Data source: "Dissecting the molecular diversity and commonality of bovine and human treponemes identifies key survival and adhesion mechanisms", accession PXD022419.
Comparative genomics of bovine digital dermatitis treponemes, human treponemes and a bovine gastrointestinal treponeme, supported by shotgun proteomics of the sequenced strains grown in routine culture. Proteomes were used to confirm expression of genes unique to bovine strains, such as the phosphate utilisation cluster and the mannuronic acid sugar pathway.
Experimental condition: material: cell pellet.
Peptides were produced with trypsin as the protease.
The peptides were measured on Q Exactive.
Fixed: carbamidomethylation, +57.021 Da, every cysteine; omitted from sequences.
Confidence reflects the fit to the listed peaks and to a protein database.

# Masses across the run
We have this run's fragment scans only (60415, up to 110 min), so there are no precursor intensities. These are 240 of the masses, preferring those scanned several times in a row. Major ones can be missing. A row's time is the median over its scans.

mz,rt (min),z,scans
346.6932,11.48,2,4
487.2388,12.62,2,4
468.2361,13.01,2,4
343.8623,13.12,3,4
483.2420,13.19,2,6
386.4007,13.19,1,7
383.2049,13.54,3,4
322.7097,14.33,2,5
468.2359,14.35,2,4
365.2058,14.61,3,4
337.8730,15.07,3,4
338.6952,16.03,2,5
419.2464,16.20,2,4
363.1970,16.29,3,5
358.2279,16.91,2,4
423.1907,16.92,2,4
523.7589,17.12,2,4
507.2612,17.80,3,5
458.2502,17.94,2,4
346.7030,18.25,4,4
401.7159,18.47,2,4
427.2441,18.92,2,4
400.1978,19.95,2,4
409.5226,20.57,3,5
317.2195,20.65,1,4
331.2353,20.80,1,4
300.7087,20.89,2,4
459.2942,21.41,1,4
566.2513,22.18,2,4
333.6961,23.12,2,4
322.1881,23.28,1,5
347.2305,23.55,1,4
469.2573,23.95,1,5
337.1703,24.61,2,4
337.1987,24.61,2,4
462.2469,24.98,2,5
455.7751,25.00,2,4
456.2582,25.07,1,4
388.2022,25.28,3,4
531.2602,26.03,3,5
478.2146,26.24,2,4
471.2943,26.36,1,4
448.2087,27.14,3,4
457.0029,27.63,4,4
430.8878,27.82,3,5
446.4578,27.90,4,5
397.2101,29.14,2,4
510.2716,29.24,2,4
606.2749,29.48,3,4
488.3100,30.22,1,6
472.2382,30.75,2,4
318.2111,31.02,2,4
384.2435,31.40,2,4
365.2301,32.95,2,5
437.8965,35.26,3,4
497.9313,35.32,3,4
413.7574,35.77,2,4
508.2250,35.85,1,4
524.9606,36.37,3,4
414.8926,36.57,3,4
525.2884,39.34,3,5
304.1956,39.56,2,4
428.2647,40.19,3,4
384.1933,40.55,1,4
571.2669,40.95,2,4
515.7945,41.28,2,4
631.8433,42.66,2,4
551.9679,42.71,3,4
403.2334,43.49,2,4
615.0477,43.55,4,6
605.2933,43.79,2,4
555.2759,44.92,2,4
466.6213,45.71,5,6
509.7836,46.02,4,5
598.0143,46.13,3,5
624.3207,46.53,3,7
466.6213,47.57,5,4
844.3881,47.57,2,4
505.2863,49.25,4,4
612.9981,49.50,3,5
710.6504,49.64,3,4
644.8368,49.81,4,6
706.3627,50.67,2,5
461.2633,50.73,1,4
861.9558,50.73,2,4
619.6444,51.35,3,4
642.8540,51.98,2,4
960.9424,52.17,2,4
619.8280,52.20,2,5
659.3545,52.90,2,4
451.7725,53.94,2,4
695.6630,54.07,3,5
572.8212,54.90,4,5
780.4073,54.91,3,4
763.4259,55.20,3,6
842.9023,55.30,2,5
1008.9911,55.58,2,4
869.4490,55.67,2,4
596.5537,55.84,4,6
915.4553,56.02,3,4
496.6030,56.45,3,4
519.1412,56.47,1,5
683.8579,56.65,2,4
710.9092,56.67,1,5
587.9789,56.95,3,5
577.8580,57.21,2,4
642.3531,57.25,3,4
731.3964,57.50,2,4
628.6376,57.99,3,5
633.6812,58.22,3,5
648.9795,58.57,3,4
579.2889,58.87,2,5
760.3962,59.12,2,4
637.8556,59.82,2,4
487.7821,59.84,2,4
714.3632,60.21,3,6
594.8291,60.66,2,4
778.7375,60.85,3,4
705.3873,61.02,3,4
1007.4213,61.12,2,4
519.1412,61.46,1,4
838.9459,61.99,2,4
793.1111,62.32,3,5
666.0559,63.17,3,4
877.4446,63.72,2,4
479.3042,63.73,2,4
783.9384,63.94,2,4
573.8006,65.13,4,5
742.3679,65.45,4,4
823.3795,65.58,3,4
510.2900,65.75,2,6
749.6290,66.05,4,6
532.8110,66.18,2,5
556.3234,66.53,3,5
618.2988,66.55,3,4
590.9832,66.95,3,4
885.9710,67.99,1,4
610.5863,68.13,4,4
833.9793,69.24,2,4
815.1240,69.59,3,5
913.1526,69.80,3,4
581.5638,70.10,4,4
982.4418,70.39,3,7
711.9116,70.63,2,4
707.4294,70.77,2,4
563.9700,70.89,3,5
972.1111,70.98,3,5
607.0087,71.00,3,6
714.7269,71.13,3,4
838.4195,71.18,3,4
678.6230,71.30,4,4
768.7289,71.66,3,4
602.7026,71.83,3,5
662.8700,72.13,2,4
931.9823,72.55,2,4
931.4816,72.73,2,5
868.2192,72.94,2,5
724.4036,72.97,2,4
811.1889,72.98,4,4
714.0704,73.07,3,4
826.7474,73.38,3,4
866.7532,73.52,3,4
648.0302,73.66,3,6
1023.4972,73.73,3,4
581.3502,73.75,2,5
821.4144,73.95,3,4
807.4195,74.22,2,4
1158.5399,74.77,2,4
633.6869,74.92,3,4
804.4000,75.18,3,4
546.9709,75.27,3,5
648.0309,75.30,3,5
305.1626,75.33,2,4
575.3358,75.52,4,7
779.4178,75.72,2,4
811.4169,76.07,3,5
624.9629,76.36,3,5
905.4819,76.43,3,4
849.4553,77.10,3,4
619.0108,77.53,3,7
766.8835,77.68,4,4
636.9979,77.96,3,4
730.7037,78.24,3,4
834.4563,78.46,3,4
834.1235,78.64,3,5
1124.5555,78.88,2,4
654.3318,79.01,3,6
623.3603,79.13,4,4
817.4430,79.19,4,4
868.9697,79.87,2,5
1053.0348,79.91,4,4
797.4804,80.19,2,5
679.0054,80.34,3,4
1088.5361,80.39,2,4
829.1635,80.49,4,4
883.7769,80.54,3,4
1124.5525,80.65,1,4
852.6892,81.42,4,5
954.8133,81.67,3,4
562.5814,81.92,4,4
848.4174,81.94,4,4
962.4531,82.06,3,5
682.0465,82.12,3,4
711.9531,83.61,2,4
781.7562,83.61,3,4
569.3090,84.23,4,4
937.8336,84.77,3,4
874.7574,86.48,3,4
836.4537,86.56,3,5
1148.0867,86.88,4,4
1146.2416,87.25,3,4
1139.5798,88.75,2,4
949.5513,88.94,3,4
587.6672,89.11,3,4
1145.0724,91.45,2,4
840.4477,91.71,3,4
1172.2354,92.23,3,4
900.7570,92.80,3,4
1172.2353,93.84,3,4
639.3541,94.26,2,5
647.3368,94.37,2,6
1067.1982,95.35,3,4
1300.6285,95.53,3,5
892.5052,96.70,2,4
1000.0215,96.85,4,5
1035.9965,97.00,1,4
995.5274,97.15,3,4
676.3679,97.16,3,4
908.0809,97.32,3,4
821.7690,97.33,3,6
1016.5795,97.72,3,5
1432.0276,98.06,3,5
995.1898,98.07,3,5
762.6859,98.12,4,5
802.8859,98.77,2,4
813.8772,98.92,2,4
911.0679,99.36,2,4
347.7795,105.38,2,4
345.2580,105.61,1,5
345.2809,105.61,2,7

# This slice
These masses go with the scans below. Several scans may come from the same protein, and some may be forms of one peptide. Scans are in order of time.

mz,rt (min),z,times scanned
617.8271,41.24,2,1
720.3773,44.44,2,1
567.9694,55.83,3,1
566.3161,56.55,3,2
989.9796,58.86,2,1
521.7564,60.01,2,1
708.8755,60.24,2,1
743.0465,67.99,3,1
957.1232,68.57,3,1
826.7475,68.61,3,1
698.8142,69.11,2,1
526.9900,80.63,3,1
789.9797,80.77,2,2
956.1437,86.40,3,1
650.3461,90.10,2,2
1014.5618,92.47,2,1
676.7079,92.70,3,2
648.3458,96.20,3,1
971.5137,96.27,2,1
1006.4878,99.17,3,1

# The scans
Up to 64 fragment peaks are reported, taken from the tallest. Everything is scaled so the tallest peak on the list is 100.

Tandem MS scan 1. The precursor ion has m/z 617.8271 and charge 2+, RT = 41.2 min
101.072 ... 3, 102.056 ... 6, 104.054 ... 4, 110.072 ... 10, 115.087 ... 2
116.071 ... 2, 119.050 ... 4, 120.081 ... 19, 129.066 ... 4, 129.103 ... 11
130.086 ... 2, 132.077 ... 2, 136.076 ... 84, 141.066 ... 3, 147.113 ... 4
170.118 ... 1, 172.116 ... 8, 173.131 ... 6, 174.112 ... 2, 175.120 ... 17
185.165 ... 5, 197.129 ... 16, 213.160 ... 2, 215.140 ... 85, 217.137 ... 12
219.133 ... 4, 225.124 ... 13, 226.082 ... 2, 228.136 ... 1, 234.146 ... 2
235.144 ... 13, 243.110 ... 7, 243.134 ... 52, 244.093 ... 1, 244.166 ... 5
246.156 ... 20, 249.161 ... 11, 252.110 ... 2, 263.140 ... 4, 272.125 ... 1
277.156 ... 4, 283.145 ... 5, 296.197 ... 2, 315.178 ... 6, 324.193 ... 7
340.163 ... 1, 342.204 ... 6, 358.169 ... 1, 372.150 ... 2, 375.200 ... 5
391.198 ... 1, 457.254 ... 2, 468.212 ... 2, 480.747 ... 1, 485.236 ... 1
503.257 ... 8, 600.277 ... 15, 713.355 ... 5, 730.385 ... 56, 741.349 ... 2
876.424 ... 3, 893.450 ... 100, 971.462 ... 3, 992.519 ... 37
Annotation:
  175.120 y1
  246.156 y2
  375.200 y3
  503.257 y4
  730.385 y6
  893.450 y7
  992.519 y8
  243.134 b2
  342.204 b3
  358.169 y3-NH3
  600.277 y5-NH3
  713.355 y6-NH3
  876.424 y7-NH3
  225.124 b2-H2O
  324.193 b3-H2O
  102.056 a1
  215.140 a2
  185.165 internal LV-CO
  213.160 internal LV
  228.136 internal LN
  235.144 internal VY-CO
  243.110 internal NQ
  249.161 internal YL-CO
  263.140 internal VY
  277.156 internal YL
  372.150 internal NQE
  391.198 internal YLN
  485.236 internal LNQE
  101.072 immonium Q
  136.076 immonium Y
Proposed peptide: ELVYLNQEAR
Probability correct: 99%
Protein: Acetyltransferase, GNAT family (TPHV1_400005, A0A0B7GVJ5, Treponema phagedenis)

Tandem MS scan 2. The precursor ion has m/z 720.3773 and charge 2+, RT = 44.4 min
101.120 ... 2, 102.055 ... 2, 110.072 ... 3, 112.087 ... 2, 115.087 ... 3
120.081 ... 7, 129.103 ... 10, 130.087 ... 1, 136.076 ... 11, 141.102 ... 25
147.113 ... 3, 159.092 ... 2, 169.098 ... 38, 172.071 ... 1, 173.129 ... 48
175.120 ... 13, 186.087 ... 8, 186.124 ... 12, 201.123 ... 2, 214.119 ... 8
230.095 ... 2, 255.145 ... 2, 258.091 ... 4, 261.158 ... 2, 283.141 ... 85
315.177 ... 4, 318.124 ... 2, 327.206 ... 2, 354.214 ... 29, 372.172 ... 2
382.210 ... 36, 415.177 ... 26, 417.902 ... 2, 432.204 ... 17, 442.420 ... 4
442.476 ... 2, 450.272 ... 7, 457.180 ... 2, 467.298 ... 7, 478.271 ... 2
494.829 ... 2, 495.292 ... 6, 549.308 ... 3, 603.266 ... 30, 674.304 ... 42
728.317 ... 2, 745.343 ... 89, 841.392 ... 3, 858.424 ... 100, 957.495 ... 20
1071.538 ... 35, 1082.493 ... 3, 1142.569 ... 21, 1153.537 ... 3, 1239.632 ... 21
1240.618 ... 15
Annotation:
  175.120 y1
  432.204 y3
  603.266 y5
  674.304 y6
  745.343 y7
  858.424 y8
  957.495 y9
  1071.538 y10
  1142.569 y11
  1239.632 y12
  201.123 b2
  318.124 y2-NH3
  415.177 y3-NH3
  728.317 y7-NH3
  841.392 y8-NH3
  173.129 a2
  141.102 internal PA-CO
  169.098 internal PA
  172.071 internal GN
  186.087 internal AN
  186.124 internal NV-CO
  214.119 internal NV
  230.095 internal PC-CO
  258.091 internal PC
  283.141 internal PAN
  327.206 internal NVL
  382.210 internal PANV
  495.292 internal PANVL
  112.087 immonium R-NH3
Proposed peptide: SIPANVLAAGNPCR
Probability correct: 99%
Protein: Acetyltransferase (FUT82_09770, A0A0B7GVJ7, Treponema phagedenis)

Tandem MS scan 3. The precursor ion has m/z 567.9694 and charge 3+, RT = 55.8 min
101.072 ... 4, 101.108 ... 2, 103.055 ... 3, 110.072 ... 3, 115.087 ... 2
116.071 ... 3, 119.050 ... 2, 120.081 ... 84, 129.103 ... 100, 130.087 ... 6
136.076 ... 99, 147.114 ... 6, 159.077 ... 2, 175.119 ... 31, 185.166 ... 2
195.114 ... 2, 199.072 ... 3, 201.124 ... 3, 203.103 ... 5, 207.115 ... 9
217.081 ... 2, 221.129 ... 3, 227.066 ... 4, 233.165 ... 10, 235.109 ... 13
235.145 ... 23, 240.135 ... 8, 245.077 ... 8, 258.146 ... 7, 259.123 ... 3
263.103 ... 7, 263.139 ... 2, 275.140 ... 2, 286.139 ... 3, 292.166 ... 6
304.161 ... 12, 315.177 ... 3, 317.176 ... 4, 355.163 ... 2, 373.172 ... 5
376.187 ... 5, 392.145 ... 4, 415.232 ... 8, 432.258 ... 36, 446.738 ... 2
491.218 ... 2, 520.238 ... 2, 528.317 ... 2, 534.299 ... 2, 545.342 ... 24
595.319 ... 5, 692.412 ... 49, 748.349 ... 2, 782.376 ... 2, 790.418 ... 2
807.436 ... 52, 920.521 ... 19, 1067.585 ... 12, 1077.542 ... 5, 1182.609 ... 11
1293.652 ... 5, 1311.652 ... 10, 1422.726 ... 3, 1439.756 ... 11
Annotation:
  175.119 y1
  304.161 y2
  432.258 y3
  545.342 y4
  692.412 y5
  807.436 y6
  920.521 y7
  1067.585 y8
  534.299 y8^2+
  1182.609 y9
  1311.652 y10
  1439.756 y11
  263.139 b2
  782.376 b6
  415.232 y3-NH3
  528.317 y4-NH3
  790.418 y6-NH3
  1293.652 y10-H2O
  1422.726 y11-NH3
  235.145 a2
  217.081 internal ED-CO
  227.066 internal ED-H2O
  235.109 internal DF-CO
  240.135 internal KE-H2O
  245.077 internal ED
  258.146 internal KE
  263.103 internal DF
  292.166 internal YK
  355.163 internal KED-H2O
  373.172 internal KED
  376.187 internal DFL
  392.145 internal EDF
  491.218 internal DFLD
  520.238 internal KEDF
  101.108 immonium K
  120.081 immonium F
  136.076 immonium Y
Proposed peptide: VYKEDFLDFIKER
Probability correct: 99%
Protein: Response regulator receiver domain protein (TPHV1_10294, A0A0B7GVD0, Treponema phagedenis)

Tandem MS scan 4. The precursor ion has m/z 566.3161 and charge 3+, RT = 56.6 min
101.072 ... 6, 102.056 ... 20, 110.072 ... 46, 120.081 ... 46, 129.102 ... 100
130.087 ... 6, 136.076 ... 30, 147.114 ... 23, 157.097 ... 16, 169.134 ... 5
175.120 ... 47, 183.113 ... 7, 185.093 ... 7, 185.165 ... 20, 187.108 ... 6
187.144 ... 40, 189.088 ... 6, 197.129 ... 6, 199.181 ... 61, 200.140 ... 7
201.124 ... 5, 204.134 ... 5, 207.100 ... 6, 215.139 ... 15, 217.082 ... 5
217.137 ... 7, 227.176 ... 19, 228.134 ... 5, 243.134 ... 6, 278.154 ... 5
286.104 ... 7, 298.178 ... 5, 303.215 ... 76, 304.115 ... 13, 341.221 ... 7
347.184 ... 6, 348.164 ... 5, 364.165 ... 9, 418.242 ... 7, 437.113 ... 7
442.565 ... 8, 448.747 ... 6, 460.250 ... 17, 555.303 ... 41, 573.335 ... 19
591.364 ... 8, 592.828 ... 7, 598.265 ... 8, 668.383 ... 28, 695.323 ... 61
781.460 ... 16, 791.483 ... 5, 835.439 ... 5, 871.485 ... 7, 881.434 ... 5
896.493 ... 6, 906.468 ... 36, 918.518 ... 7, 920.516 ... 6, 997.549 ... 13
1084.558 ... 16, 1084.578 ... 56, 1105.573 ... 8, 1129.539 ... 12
Annotation: no ion series assigned
Proposed peptide: unknown

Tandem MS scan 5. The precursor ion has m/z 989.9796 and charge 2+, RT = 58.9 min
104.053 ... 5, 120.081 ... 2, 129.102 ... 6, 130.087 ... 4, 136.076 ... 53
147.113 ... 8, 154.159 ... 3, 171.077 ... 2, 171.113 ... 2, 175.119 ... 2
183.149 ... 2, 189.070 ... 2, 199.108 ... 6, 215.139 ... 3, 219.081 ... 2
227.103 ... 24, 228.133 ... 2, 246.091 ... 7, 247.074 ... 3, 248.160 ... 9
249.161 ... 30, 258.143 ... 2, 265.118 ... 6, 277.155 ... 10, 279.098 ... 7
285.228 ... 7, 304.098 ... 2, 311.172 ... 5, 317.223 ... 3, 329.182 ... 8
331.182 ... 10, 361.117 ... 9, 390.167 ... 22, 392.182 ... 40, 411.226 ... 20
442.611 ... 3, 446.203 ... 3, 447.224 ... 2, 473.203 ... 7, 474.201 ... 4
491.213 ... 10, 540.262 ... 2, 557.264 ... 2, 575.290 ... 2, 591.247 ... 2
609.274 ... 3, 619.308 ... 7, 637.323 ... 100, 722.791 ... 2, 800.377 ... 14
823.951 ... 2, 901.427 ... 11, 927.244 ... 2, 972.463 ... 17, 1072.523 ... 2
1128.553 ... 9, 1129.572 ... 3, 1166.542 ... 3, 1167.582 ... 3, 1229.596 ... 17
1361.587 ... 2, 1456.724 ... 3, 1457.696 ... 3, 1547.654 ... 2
Annotation:
  147.113 y1
  248.160 y2
  411.226 y3
  540.262 y4
  637.323 y5
  800.377 y6
  901.427 y7
  972.463 y8
  1128.553 y10
  1229.596 y11
  1456.724 y14
  277.155 b2
  392.182 b3
  129.102 y1-H2O
  130.087 y1-NH3
  619.308 y5-H2O
  249.161 a2
  171.113 internal GI
  189.070 internal MG
  199.108 internal PE-CO
  215.139 internal IT
  219.081 internal DM-CO
  227.103 internal PE
  228.133 internal GGI
  246.091 internal MGG
  247.074 internal DM
  258.143 internal TGV
  265.118 internal TY
  279.098 internal YD
  304.098 internal DMG
  329.182 internal GGIT
  361.117 internal DMGG
  390.167 internal YPE
  491.213 internal TYPE
  104.053 immonium M
  136.076 immonium Y
Proposed peptide: IYDMGGITGVATYPEYTK
Probability correct: 99%
Protein: Acetyltransferase, GNAT family (TPHV1_400005, A0A0B7GVJ5, Treponema phagedenis)

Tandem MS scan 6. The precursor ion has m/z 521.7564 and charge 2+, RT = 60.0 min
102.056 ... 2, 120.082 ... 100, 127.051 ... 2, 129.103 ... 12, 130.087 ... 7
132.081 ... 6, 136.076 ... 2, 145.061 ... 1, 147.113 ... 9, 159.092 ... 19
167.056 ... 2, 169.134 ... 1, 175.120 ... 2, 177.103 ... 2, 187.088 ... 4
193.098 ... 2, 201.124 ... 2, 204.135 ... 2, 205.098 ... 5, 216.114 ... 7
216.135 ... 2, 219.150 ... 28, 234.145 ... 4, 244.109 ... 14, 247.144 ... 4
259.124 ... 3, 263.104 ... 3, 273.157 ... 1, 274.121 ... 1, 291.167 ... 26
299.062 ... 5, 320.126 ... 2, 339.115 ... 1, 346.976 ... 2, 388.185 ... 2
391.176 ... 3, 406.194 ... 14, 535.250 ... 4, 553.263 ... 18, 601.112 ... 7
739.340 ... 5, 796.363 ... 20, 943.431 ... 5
Annotation:
  147.113 y1
  234.145 y2
  291.167 y3
  406.194 y4
  553.263 y5
  739.340 y6
  796.363 y7
  943.431 y8
  247.144 b2
  129.103 y1-H2O
  130.087 y1-NH3
  216.135 y2-H2O
  273.157 y3-H2O
  388.185 y4-H2O
  535.250 y5-H2O
  219.150 a2
  127.051 internal GS-H2O
  145.061 internal GS
  177.103 internal FG-CO
  205.098 internal FG
  216.114 internal GW-CO
  244.109 internal GW
  263.104 internal FD
  320.126 internal FDG
  391.176 internal FGW
  120.082 immonium F
  159.092 immonium W
Proposed peptide: VFGWFDGSK
Probability correct: 99%
Protein: Acetyltransferase, GNAT family (TPHV1_400005, A0A0B7GVJ5, Treponema phagedenis)

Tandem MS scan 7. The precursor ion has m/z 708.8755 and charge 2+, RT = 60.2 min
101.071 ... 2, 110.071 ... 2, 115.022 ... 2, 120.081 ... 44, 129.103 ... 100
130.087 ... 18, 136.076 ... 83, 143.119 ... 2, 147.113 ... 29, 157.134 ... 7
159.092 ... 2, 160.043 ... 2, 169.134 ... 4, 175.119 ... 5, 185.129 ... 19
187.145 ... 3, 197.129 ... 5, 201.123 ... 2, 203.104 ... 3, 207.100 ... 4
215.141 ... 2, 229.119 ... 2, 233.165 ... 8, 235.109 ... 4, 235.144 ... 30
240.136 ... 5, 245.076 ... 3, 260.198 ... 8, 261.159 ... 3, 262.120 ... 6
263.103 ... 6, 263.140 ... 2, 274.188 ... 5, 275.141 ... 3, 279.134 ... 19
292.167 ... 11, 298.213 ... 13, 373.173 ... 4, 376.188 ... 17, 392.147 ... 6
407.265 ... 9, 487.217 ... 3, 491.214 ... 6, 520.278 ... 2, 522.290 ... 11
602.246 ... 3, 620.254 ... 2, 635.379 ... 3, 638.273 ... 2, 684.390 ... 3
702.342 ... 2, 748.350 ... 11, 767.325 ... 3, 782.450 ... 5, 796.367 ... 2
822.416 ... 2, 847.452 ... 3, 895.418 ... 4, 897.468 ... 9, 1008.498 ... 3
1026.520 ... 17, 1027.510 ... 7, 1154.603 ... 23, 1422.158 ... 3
Against scan 3, this peptide measures about 285.15 Da lighter. Recurring here: that scan's b2. Shifted by that mass: that scan's y3 to 147.113 (y1 here), y4 to 260.198 (y2 here), y5 to 407.265 (y3 here), y6 to 522.290 (y4 here), y7 to 635.379 (y5 here).
Annotation:
  147.113 y1
  260.198 y2
  407.265 y3
  522.290 y4
  635.379 y5
  782.450 y6
  897.468 y7
  1026.520 y8
  1154.603 y9
  263.140 b2
  520.278 b4
  129.103 y1-H2O
  130.087 y1-NH3
  1008.498 y8-H2O
  235.144 a2
  201.123 internal LD-CO
  229.119 internal LD
  233.165 internal FL-CO
  235.109 internal DF-CO
  245.076 internal ED
  261.159 internal FL
  263.103 internal DF
  292.167 internal YK
  373.173 internal KED
  376.188 internal DFL
  392.147 internal EDF
  491.214 internal DFLD
  120.081 immonium F
  136.076 immonium Y
Proposed peptide: VYKEDFLDFIK
Probability correct: 99%
Protein: Response regulator receiver domain protein (TPHV1_10294, A0A0B7GVD0, Treponema phagedenis)

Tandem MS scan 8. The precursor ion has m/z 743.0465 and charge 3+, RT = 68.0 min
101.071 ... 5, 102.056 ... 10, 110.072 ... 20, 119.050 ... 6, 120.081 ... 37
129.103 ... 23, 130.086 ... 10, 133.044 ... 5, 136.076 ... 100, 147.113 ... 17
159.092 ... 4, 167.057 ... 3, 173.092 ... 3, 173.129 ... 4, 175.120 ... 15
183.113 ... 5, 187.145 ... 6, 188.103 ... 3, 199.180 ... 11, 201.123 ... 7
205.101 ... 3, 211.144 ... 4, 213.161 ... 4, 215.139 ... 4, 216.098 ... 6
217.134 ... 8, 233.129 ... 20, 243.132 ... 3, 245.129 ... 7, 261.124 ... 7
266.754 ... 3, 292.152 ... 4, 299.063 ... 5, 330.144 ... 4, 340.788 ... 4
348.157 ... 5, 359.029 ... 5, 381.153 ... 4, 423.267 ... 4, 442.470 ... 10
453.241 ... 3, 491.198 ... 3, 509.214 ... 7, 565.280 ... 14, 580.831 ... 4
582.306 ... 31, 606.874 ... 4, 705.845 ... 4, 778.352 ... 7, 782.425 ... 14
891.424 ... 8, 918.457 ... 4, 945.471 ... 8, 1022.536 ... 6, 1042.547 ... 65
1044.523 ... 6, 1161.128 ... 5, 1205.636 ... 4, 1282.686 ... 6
Annotation:
  175.120 y1
  243.132 y3^2+
  582.306 y4
  782.425 y6
  1042.547 y8
  381.153 b3
  509.214 b4
  1022.536 b9
  565.280 y4-NH3
  491.198 b4-H2O
  778.352 b7-H2O
  891.424 b8-H2O
  102.056 a1
  216.098 a2
  173.129 internal SI-CO
  183.113 internal SI-H2O
  201.123 internal SI
  211.144 internal IP
  217.134 internal PF-CO
  233.129 internal YP-CO
  245.129 internal PF
  261.124 internal YP
  348.157 internal PYS
  101.071 immonium Q
  110.072 immonium H
  120.081 immonium F
  136.076 immonium Y
Proposed peptide: ENHQSISLLYPYSIPFYR
Probability correct: 99%
Protein: Acetyltransferase, GNAT family (TPHV1_400005, A0A0B7GVJ5, Treponema phagedenis)

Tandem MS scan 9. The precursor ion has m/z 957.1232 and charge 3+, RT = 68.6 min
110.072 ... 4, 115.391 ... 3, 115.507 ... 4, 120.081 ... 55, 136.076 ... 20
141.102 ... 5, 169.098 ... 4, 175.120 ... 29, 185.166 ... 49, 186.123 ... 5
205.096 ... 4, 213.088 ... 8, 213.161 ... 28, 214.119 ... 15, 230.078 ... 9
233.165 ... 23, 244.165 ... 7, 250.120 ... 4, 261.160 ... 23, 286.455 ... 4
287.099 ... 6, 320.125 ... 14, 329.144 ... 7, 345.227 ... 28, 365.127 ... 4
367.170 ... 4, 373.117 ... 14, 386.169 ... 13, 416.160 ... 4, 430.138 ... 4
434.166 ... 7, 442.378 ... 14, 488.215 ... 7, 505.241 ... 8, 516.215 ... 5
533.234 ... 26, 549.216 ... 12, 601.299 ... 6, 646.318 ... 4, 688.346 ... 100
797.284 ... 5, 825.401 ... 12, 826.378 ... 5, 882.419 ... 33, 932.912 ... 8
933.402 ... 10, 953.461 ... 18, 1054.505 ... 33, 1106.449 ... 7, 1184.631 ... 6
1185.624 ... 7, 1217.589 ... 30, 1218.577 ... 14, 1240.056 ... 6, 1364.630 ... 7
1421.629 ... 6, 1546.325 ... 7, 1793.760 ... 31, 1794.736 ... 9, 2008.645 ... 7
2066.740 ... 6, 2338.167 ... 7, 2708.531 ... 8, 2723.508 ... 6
Annotation:
  175.120 y1
  345.227 y3
  688.346 y6
  825.401 y7
  882.419 y8
  953.461 y9
  1054.505 y10
  1217.589 y11
  1364.630 y12
  1793.760 y16
  932.912 y17^2+
  213.161 b2
  646.318 b6
  185.166 a2
  141.102 internal AP-CO
  169.098 internal AP
  186.123 internal NV-CO
  205.096 internal FG
  213.088 internal PD
  214.119 internal NV
  230.078 internal DN
  233.165 internal IF-CO
  261.160 internal IF
  287.099 internal GDN
  320.125 internal FGD
  329.144 internal DNV
  365.127 internal CGF
  367.170 internal TAGH
  373.117 internal PDC
  386.169 internal GDNV
  430.138 internal PDCG
  434.166 internal FGDN
  110.072 immonium H
  120.081 immonium F
  136.076 immonium Y
Proposed peptide: VIFGDNVFIAPDCGFYTAGHPMDVAR
Probability correct: 99%
Protein: Acetyltransferase (FUT82_09770, A0A0B7GVJ7, Treponema phagedenis)

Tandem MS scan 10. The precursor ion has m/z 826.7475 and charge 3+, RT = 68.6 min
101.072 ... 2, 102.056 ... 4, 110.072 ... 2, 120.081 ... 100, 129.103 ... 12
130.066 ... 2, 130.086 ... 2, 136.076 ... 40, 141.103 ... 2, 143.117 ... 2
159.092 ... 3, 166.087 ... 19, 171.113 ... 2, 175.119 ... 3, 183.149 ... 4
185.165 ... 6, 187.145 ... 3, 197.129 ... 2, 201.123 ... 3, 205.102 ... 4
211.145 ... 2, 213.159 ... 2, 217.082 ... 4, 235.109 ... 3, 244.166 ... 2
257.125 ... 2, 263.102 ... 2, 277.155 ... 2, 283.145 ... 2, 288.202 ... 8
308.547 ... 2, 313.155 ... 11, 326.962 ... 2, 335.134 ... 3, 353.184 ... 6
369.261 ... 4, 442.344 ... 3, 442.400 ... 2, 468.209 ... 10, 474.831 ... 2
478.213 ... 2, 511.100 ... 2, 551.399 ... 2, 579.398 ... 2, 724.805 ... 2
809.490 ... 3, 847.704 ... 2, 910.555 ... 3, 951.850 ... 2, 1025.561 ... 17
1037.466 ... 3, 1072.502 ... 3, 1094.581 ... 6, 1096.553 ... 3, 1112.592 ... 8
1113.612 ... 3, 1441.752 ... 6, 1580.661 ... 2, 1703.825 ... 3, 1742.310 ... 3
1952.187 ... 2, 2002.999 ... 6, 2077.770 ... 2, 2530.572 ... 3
Annotation:
  166.087 y1
  313.155 y2
  1037.466 y8
  213.159 b2
  369.261 b3
  579.398 b5
  809.490 b7
  1025.561 b9
  1112.592 b10
  1441.752 b13
  1703.825 b15
  2002.999 b18
  1094.581 b10-H2O
  185.165 a2
  551.399 a5
  183.149 internal PI-CO
  201.123 internal SL
  211.145 internal PI
  217.082 internal TD
  235.109 internal DF-CO
  263.102 internal DF
  335.134 internal NGY
  102.056 immonium E
  120.081 immonium F
  136.076 immonium Y
Proposed peptide: VIRPITETDSLTDFDKNGYFF
Probability correct: 99%
Protein: Acetyltransferase (FUT82_09770, A0A0B7GVJ7, Treponema phagedenis)

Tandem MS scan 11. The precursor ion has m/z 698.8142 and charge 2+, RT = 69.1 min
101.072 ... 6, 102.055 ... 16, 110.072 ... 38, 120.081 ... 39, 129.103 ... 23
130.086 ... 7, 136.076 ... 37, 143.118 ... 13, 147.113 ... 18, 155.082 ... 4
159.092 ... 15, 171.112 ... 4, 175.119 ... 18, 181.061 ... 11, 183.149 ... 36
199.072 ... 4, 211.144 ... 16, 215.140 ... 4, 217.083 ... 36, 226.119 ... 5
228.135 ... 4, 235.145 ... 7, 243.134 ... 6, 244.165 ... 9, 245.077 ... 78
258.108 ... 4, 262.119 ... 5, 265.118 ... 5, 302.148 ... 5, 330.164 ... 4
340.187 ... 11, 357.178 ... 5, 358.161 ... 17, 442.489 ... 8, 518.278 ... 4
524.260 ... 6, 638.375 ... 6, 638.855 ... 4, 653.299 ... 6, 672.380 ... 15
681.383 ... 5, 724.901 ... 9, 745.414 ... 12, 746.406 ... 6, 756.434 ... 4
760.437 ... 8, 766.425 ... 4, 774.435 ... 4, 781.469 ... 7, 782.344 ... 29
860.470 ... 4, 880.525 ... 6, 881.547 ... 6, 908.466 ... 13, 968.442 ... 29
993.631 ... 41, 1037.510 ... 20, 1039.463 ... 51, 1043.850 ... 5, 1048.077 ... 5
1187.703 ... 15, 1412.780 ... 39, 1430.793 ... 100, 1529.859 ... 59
Annotation:
  175.119 y1
  524.260 y3
  653.299 y4
  782.344 y5
  968.442 y6
  1039.463 y7
  245.077 b2
  358.161 b3
  217.083 a2
  330.164 a3
  102.055 immonium E
  136.076 immonium Y
  159.092 immonium W
Proposed peptide: DELAWEEYWR
Probability correct: 99%
Protein: Acetyltransferase, GNAT family (TPHV1_400005, A0A0B7GVJ5, Treponema phagedenis)
Likely also present: RIPGFPIVLHGSSSVPIEYVQEIEK (4+), giving y1 147.113, y4 518.278, y6 745.414, b7 781.469, b9 993.631, y8 1037.510, b11 1187.703

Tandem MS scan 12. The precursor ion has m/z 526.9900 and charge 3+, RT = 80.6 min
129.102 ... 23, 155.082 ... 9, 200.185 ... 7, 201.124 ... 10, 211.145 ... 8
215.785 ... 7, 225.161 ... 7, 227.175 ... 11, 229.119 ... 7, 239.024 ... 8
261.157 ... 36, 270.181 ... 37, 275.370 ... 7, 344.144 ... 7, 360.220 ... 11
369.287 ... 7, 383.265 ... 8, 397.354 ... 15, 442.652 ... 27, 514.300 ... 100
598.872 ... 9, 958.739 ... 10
Annotation:
  261.157 y3
  360.220 y4
  514.300 y6
  270.181 b3
  383.265 b4
  129.102 a2
  155.082 internal PG
  201.124 internal LD-CO
  211.145 internal LP
  227.175 internal LI
  229.119 internal LD
  344.144 internal DLD
Proposed peptide: VGLILLDLDLPGVGGK
Probability correct: 90%
Protein: Response regulator receiver domain protein (TPHV1_10294, A0A0B7GVD0, Treponema phagedenis)

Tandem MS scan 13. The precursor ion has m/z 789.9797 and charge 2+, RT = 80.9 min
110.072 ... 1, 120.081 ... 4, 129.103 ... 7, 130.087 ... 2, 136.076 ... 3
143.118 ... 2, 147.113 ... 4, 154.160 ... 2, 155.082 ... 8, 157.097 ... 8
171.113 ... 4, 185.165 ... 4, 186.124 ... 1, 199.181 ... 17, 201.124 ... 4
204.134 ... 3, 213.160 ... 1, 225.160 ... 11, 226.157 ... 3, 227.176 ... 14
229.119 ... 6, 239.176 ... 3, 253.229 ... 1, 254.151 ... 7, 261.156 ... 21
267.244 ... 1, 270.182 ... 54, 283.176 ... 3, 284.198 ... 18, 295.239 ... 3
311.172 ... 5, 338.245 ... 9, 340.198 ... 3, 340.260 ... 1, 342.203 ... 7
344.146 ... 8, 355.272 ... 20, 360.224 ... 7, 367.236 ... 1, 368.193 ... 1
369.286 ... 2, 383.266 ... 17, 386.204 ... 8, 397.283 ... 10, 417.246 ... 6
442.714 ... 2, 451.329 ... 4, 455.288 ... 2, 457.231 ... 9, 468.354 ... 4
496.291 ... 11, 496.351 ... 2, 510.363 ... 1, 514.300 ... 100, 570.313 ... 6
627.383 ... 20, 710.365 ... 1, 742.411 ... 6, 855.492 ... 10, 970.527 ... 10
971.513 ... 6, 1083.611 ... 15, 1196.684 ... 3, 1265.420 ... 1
Same neutral mass as scan 12, at another charge and at about the same time. The peaks in common include that scan's b3, b4, y3, y4 and y6.
Annotation:
  147.113 y1
  204.134 y2
  261.156 y3
  360.224 y4
  417.246 y5
  514.300 y6
  627.383 y7
  742.411 y8
  855.492 y9
  970.527 y10
  1083.611 y11
  1196.684 y12
  157.097 b2
  270.182 b3
  383.266 b4
  496.351 b5
  130.087 y1-NH3
  186.124 y2-H2O
  129.103 a2
  355.272 a4
  468.354 a5
  143.118 internal GL-CO
  155.082 internal PG
  171.113 internal GL
  199.181 internal LI-CO
  201.124 internal LD-CO
  227.176 internal LI
  229.119 internal LD
  254.151 internal PGV
  284.198 internal GLI
  311.172 internal PGVG
  340.260 internal LIL
  342.203 internal LLD
  344.146 internal DLD
  367.236 internal LPGV
  368.193 internal PGVGG
  397.283 internal GLIL
  455.288 internal ILLD
  457.231 internal LDLD
Proposed peptide: VGLILLDLDLPGVGGK
Probability correct: 99%
Protein: Response regulator receiver domain protein (TPHV1_10294, A0A0B7GVD0, Treponema phagedenis)

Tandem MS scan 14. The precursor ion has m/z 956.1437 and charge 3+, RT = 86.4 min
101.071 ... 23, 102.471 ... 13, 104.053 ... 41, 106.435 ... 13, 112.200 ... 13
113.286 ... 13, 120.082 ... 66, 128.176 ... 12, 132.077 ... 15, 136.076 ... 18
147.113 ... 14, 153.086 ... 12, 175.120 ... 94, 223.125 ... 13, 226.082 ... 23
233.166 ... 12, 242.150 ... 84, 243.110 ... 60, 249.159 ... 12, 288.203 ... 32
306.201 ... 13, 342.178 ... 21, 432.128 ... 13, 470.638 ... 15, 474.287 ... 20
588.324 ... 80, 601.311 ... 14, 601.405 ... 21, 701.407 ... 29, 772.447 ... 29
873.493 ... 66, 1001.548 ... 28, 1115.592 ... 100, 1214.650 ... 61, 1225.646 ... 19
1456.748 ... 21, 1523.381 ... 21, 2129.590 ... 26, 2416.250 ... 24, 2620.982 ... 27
Annotation:
  175.120 y1
  288.203 y2
  474.287 y3
  588.324 y4
  701.407 y5
  772.447 y6
  873.493 y7
  1001.548 y8
  1115.592 y9
  1214.650 y10
  242.150 b2
  243.110 internal NQ
  342.178 internal VNQ
  101.071 immonium Q
  104.053 immonium M
  120.082 immonium F
Proposed peptide: IQMFSALEVADMCGVVNQTAINWIR
Probability correct: 90%
Protein: Response regulator receiver domain protein (TPHV1_10294, A0A0B7GVD0, Treponema phagedenis)

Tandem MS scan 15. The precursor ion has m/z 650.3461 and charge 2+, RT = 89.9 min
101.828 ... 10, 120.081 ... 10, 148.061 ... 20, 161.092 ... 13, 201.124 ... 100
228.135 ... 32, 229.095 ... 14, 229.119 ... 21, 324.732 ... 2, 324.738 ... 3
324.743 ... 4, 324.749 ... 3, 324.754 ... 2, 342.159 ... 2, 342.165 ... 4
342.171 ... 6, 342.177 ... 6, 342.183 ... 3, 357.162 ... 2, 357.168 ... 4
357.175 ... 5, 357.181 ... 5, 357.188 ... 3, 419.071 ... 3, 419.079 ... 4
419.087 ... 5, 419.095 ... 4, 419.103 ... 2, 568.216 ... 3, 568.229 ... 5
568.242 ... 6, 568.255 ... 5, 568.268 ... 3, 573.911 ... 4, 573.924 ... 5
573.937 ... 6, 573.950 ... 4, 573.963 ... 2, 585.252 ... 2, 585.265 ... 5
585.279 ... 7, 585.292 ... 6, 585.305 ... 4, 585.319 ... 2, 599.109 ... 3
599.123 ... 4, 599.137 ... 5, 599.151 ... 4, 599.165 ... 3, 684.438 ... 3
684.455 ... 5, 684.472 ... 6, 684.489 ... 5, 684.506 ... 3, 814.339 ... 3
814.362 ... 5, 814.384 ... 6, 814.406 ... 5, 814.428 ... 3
Annotation:
  148.061 y1
  229.119 b2
  585.292 b5
  568.255 b5-NH3
  201.124 a2
  342.177 internal INN
  357.175 internal LNE
Proposed peptide: DILNEINNLIE
Probability correct: 90%
Protein: Response regulator receiver domain protein (TPHV1_10294, A0A0B7GVD0, Treponema phagedenis)

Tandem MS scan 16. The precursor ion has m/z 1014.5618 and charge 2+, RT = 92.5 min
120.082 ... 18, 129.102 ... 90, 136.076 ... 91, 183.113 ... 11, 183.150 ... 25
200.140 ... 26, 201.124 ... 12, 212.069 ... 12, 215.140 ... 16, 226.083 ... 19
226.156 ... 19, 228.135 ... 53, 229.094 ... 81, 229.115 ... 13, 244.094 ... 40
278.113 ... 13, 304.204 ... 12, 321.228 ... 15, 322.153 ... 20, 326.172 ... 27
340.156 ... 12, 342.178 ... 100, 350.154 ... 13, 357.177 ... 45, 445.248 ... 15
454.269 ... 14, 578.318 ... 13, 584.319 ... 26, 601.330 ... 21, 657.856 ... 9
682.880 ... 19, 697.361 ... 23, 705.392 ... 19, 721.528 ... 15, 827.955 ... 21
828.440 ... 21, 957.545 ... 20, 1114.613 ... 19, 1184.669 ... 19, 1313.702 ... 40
Annotation:
  226.156 b2
  454.269 b4
  601.330 b5
  957.545 b8
  1184.669 b10
  1313.702 b11
  827.955 b14^2+
  321.228 b3-H2O
  584.319 b5-NH3
  705.392 b12-NH3^2+
  326.172 internal PLD
  342.178 internal INN
  357.177 internal LNE
  120.082 immonium F
Proposed peptide: KPLDFKDILNEINNLIE
Probability correct: 90%
Protein: Response regulator receiver domain protein (TPHV1_10294, A0A0B7GVD0, Treponema phagedenis)

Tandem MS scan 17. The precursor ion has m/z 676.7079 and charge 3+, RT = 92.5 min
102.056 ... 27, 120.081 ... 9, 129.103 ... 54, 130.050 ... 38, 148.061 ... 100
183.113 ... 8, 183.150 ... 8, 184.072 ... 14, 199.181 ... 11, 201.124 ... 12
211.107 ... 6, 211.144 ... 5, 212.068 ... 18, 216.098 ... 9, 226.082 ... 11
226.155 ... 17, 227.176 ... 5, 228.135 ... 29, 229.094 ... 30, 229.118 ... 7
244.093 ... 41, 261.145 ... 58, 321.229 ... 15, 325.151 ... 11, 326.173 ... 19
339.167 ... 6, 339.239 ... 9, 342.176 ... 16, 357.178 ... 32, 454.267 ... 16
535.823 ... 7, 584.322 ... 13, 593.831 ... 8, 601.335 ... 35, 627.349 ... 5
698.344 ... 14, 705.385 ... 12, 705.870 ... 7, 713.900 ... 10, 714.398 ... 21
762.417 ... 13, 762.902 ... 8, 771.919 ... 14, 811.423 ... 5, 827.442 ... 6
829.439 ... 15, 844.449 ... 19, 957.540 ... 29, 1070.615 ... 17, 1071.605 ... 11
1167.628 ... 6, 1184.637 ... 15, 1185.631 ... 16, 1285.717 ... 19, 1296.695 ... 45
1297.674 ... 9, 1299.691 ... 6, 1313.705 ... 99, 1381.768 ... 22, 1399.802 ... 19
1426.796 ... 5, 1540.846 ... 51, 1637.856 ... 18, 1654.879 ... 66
The same neutral mass as scan 16, in a different charge state and at about the same time. The peaks in common include that scan's b2, b4, b5, b8 and b11.
Annotation:
  148.061 y1
  261.145 y2
  1184.637 y10
  1299.691 y11
  714.398 y12^2+
  226.155 b2
  339.239 b3
  454.267 b4
  601.335 b5
  844.449 b7
  957.540 b8
  1070.615 b9
  535.823 b9^2+
  1313.705 b11
  1426.796 b12
  713.900 b12^2+
  1540.846 b13
  1654.879 b14
  130.050 y1-H2O
  705.870 y12-NH3^2+
  321.229 b3-H2O
  827.442 b7-NH3
  1167.628 b10-NH3
  584.322 b10-NH3^2+
  1296.695 b11-NH3
  705.385 b12-NH3^2+
  762.417 b13-NH3^2+
  1637.856 b14-NH3
  1285.717 a11
  183.150 internal PL-CO
  199.181 internal IL-CO
  201.124 internal LD-CO
  211.144 internal PL
  216.098 internal NE-CO
  226.082 internal NE-H2O
  227.176 internal IL
  228.135 internal LN
  229.094 internal NN
  229.118 internal LD
  244.093 internal NE
  326.173 internal PLD
  339.167 internal LNE-H2O
  342.176 internal INN
  357.178 internal LNE
  102.056 immonium E
  120.081 immonium F
  1185.631 y10 isotope
Proposed peptide: KPLDFKDILNEINNLIE
Probability correct: 99%
Protein: Response regulator receiver domain protein (TPHV1_10294, A0A0B7GVD0, Treponema phagedenis)

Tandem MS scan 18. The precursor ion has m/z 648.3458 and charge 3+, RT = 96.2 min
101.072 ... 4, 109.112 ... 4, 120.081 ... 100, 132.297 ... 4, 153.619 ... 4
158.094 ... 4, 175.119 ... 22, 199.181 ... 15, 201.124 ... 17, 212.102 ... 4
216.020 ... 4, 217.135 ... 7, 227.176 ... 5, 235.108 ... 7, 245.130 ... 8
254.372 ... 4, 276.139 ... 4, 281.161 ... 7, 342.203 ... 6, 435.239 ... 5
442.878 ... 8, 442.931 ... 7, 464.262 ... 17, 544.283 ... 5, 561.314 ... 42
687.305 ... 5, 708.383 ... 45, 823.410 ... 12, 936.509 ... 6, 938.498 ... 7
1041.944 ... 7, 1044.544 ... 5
Annotation:
  175.119 y1
  464.262 y4
  561.314 y5
  281.161 y5^2+
  708.383 y6
  823.410 y7
  227.176 b2
  342.203 b3
  158.094 y1-NH3
  544.283 y5-NH3
  199.181 a2
  217.135 internal FP-CO
  245.130 internal FP
  101.072 immonium Q
  120.081 immonium F
Proposed peptide: IIDFEQFILDFPFAAR as its M+1 isotope
Probability correct: 99%
Protein: Acetyltransferase, GNAT family (TPHV1_400005, A0A0B7GVJ5, Treponema phagedenis)

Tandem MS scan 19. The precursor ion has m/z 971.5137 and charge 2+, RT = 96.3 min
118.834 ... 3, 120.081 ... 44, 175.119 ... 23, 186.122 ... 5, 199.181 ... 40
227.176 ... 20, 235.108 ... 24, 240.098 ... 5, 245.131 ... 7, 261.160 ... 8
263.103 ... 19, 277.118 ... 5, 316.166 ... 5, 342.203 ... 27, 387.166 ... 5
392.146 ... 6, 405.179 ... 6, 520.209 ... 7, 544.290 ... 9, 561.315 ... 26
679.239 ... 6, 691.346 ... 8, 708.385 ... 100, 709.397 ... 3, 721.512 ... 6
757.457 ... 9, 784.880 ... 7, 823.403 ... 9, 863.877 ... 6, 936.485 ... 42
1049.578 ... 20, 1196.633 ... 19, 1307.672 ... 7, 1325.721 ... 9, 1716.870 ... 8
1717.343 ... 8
Annotation:
  175.119 y1
  561.315 y5
  708.385 y6
  823.403 y7
  936.485 y8
  1049.578 y9
  1196.633 y10
  227.176 b2
  342.203 b3
  544.290 y5-NH3
  691.346 y6-NH3
  1307.672 y11-NH3
  199.181 a2
  235.108 internal DF-CO
  245.131 internal FP
  261.160 internal FI
  263.103 internal DF
  277.118 internal FE
  316.166 internal PFA
  387.166 internal FEQ-H2O
  392.146 internal DFE
  405.179 internal FEQ
  120.081 immonium F
Proposed peptide: IIDFEQFILDFPFAAR
Probability correct: 99%
Protein: Acetyltransferase, GNAT family (TPHV1_400005, A0A0B7GVJ5, Treponema phagedenis)

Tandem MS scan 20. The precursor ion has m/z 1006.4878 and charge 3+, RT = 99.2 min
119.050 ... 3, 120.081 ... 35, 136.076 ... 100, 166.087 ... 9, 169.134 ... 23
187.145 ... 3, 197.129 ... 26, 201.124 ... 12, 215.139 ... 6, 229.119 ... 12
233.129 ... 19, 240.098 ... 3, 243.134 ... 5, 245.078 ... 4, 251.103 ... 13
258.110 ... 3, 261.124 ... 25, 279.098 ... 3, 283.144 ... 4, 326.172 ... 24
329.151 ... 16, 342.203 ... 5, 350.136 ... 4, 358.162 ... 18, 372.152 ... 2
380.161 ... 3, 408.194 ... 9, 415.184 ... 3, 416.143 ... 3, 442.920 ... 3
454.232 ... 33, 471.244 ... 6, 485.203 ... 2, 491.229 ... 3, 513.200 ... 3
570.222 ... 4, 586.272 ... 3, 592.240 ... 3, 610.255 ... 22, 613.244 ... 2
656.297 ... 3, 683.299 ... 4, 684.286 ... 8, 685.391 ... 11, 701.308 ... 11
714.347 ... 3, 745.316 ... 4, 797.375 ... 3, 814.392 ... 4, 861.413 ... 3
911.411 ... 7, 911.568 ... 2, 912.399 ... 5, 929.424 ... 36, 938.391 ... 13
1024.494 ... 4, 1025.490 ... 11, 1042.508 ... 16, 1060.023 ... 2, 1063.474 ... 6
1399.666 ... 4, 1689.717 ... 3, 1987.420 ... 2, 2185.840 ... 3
Annotation:
  166.087 y1
  329.151 y2
  938.391 y7
  215.139 b2
  701.308 b7
  814.392 b8
  929.424 b9
  1042.508 b10
  1399.666 b13
  513.200 y4-H2O
  197.129 b2-H2O
  613.244 b6-NH3
  683.299 b7-H2O
  684.286 b7-NH3
  797.375 b8-NH3
  911.411 b9-H2O
  912.399 b9-NH3
  1024.494 b10-H2O
  1025.490 b10-NH3
  187.145 a2
  201.124 internal ID-CO
  229.119 internal ID
  233.129 internal PY-CO
  240.098 internal EQ-H2O
  243.134 internal LE
  245.078 internal ED
  251.103 internal DY-CO
  258.110 internal EQ
  261.124 internal PY
  279.098 internal DY
  326.172 internal PVE
  342.203 internal IDL
  350.136 internal FSD
  358.162 internal LED
  408.194 internal PYF
  415.184 internal DDAI
  416.143 internal ANDD
  454.232 internal PVEQ
  471.244 internal DLLE
  610.255 internal PYFSD
  714.347 internal PVEQPY
  120.081 immonium F
  136.076 immonium Y
Proposed peptide: ITANDDAIDLLEDIIPVEQPYFSDYF as its M+1 isotope
Probability correct: 90%
Protein: Acetyltransferase, GNAT family (TPHV1_400005, A0A0B7GVJ5, Treponema phagedenis)

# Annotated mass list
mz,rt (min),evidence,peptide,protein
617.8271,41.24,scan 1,ELVYLNQEAR,"Acetyltransferase, GNAT family (A0A0B7GVJ5)"
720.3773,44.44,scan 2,SIPANVLAAGNPCR,Acetyltransferase (A0A0B7GVJ7)
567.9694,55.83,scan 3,VYKEDFLDFIKER,Response regulator receiver domain protein (A0A0B7GVD0)
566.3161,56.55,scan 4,unknown,-
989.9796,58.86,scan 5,IYDMGGITGVATYPEYTK,"Acetyltransferase, GNAT family (A0A0B7GVJ5)"
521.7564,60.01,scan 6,VFGWFDGSK,"Acetyltransferase, GNAT family (A0A0B7GVJ5)"
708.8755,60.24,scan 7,VYKEDFLDFIK,Response regulator receiver domain protein (A0A0B7GVD0)
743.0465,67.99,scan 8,ENHQSISLLYPYSIPFYR,"Acetyltransferase, GNAT family (A0A0B7GVJ5)"
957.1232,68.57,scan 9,VIFGDNVFIAPDCGFYTAGHPMDVAR,Acetyltransferase (A0A0B7GVJ7)
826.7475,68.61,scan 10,VIRPITETDSLTDFDKNGYFF,Acetyltransferase (A0A0B7GVJ7)
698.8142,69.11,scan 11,DELAWEEYWR,"Acetyltransferase, GNAT family (A0A0B7GVJ5)"
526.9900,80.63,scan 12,VGLILLDLDLPGVGGK,Response regulator receiver domain protein (A0A0B7GVD0)
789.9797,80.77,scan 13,VGLILLDLDLPGVGGK,Response regulator receiver domain protein (A0A0B7GVD0)
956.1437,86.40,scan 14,IQMFSALEVADMCGVVNQTAINWIR,Response regulator receiver domain protein (A0A0B7GVD0)
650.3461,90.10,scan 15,DILNEINNLIE,Response regulator receiver domain protein (A0A0B7GVD0)
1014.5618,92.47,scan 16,KPLDFKDILNEINNLIE,Response regulator receiver domain protein (A0A0B7GVD0)
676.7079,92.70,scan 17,KPLDFKDILNEINNLIE,Response regulator receiver domain protein (A0A0B7GVD0)
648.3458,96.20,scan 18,IIDFEQFILDFPFAAR as its M+1 isotope,"Acetyltransferase, GNAT family (A0A0B7GVJ5)"
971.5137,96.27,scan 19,IIDFEQFILDFPFAAR,"Acetyltransferase, GNAT family (A0A0B7GVJ5)"
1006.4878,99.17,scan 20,ITANDDAIDLLEDIIPVEQPYFSDYF as its M+1 isotope,"Acetyltransferase, GNAT family (A0A0B7GVJ5)"

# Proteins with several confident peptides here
- Scans 1, 5, 6, 8, 11, 18, 19 and 20: 7 peptides of Acetyltransferase, GNAT family (TPHV1_400005, A0A0B7GVJ5, Treponema phagedenis). These scans cover residues 61-69, 87-104, 121-138, 196-205, 240-249, 297-312 and 382-407 of its 407 residues.
- Scans 2, 9 and 10: 3 peptides of Acetyltransferase (FUT82_09770, A0A0B7GVJ7, Treponema phagedenis). These scans cover residues 95-120 and 166-200 of its 200 residues.
- Scans 3, 7, 12, 13, 14, 15, 16 and 17: 6 peptides of Response regulator receiver domain protein (TPHV1_10294, A0A0B7GVD0, Treponema phagedenis). These scans cover residues 10-34, 50-62, 126-141 and 184-200 of its 200 residues.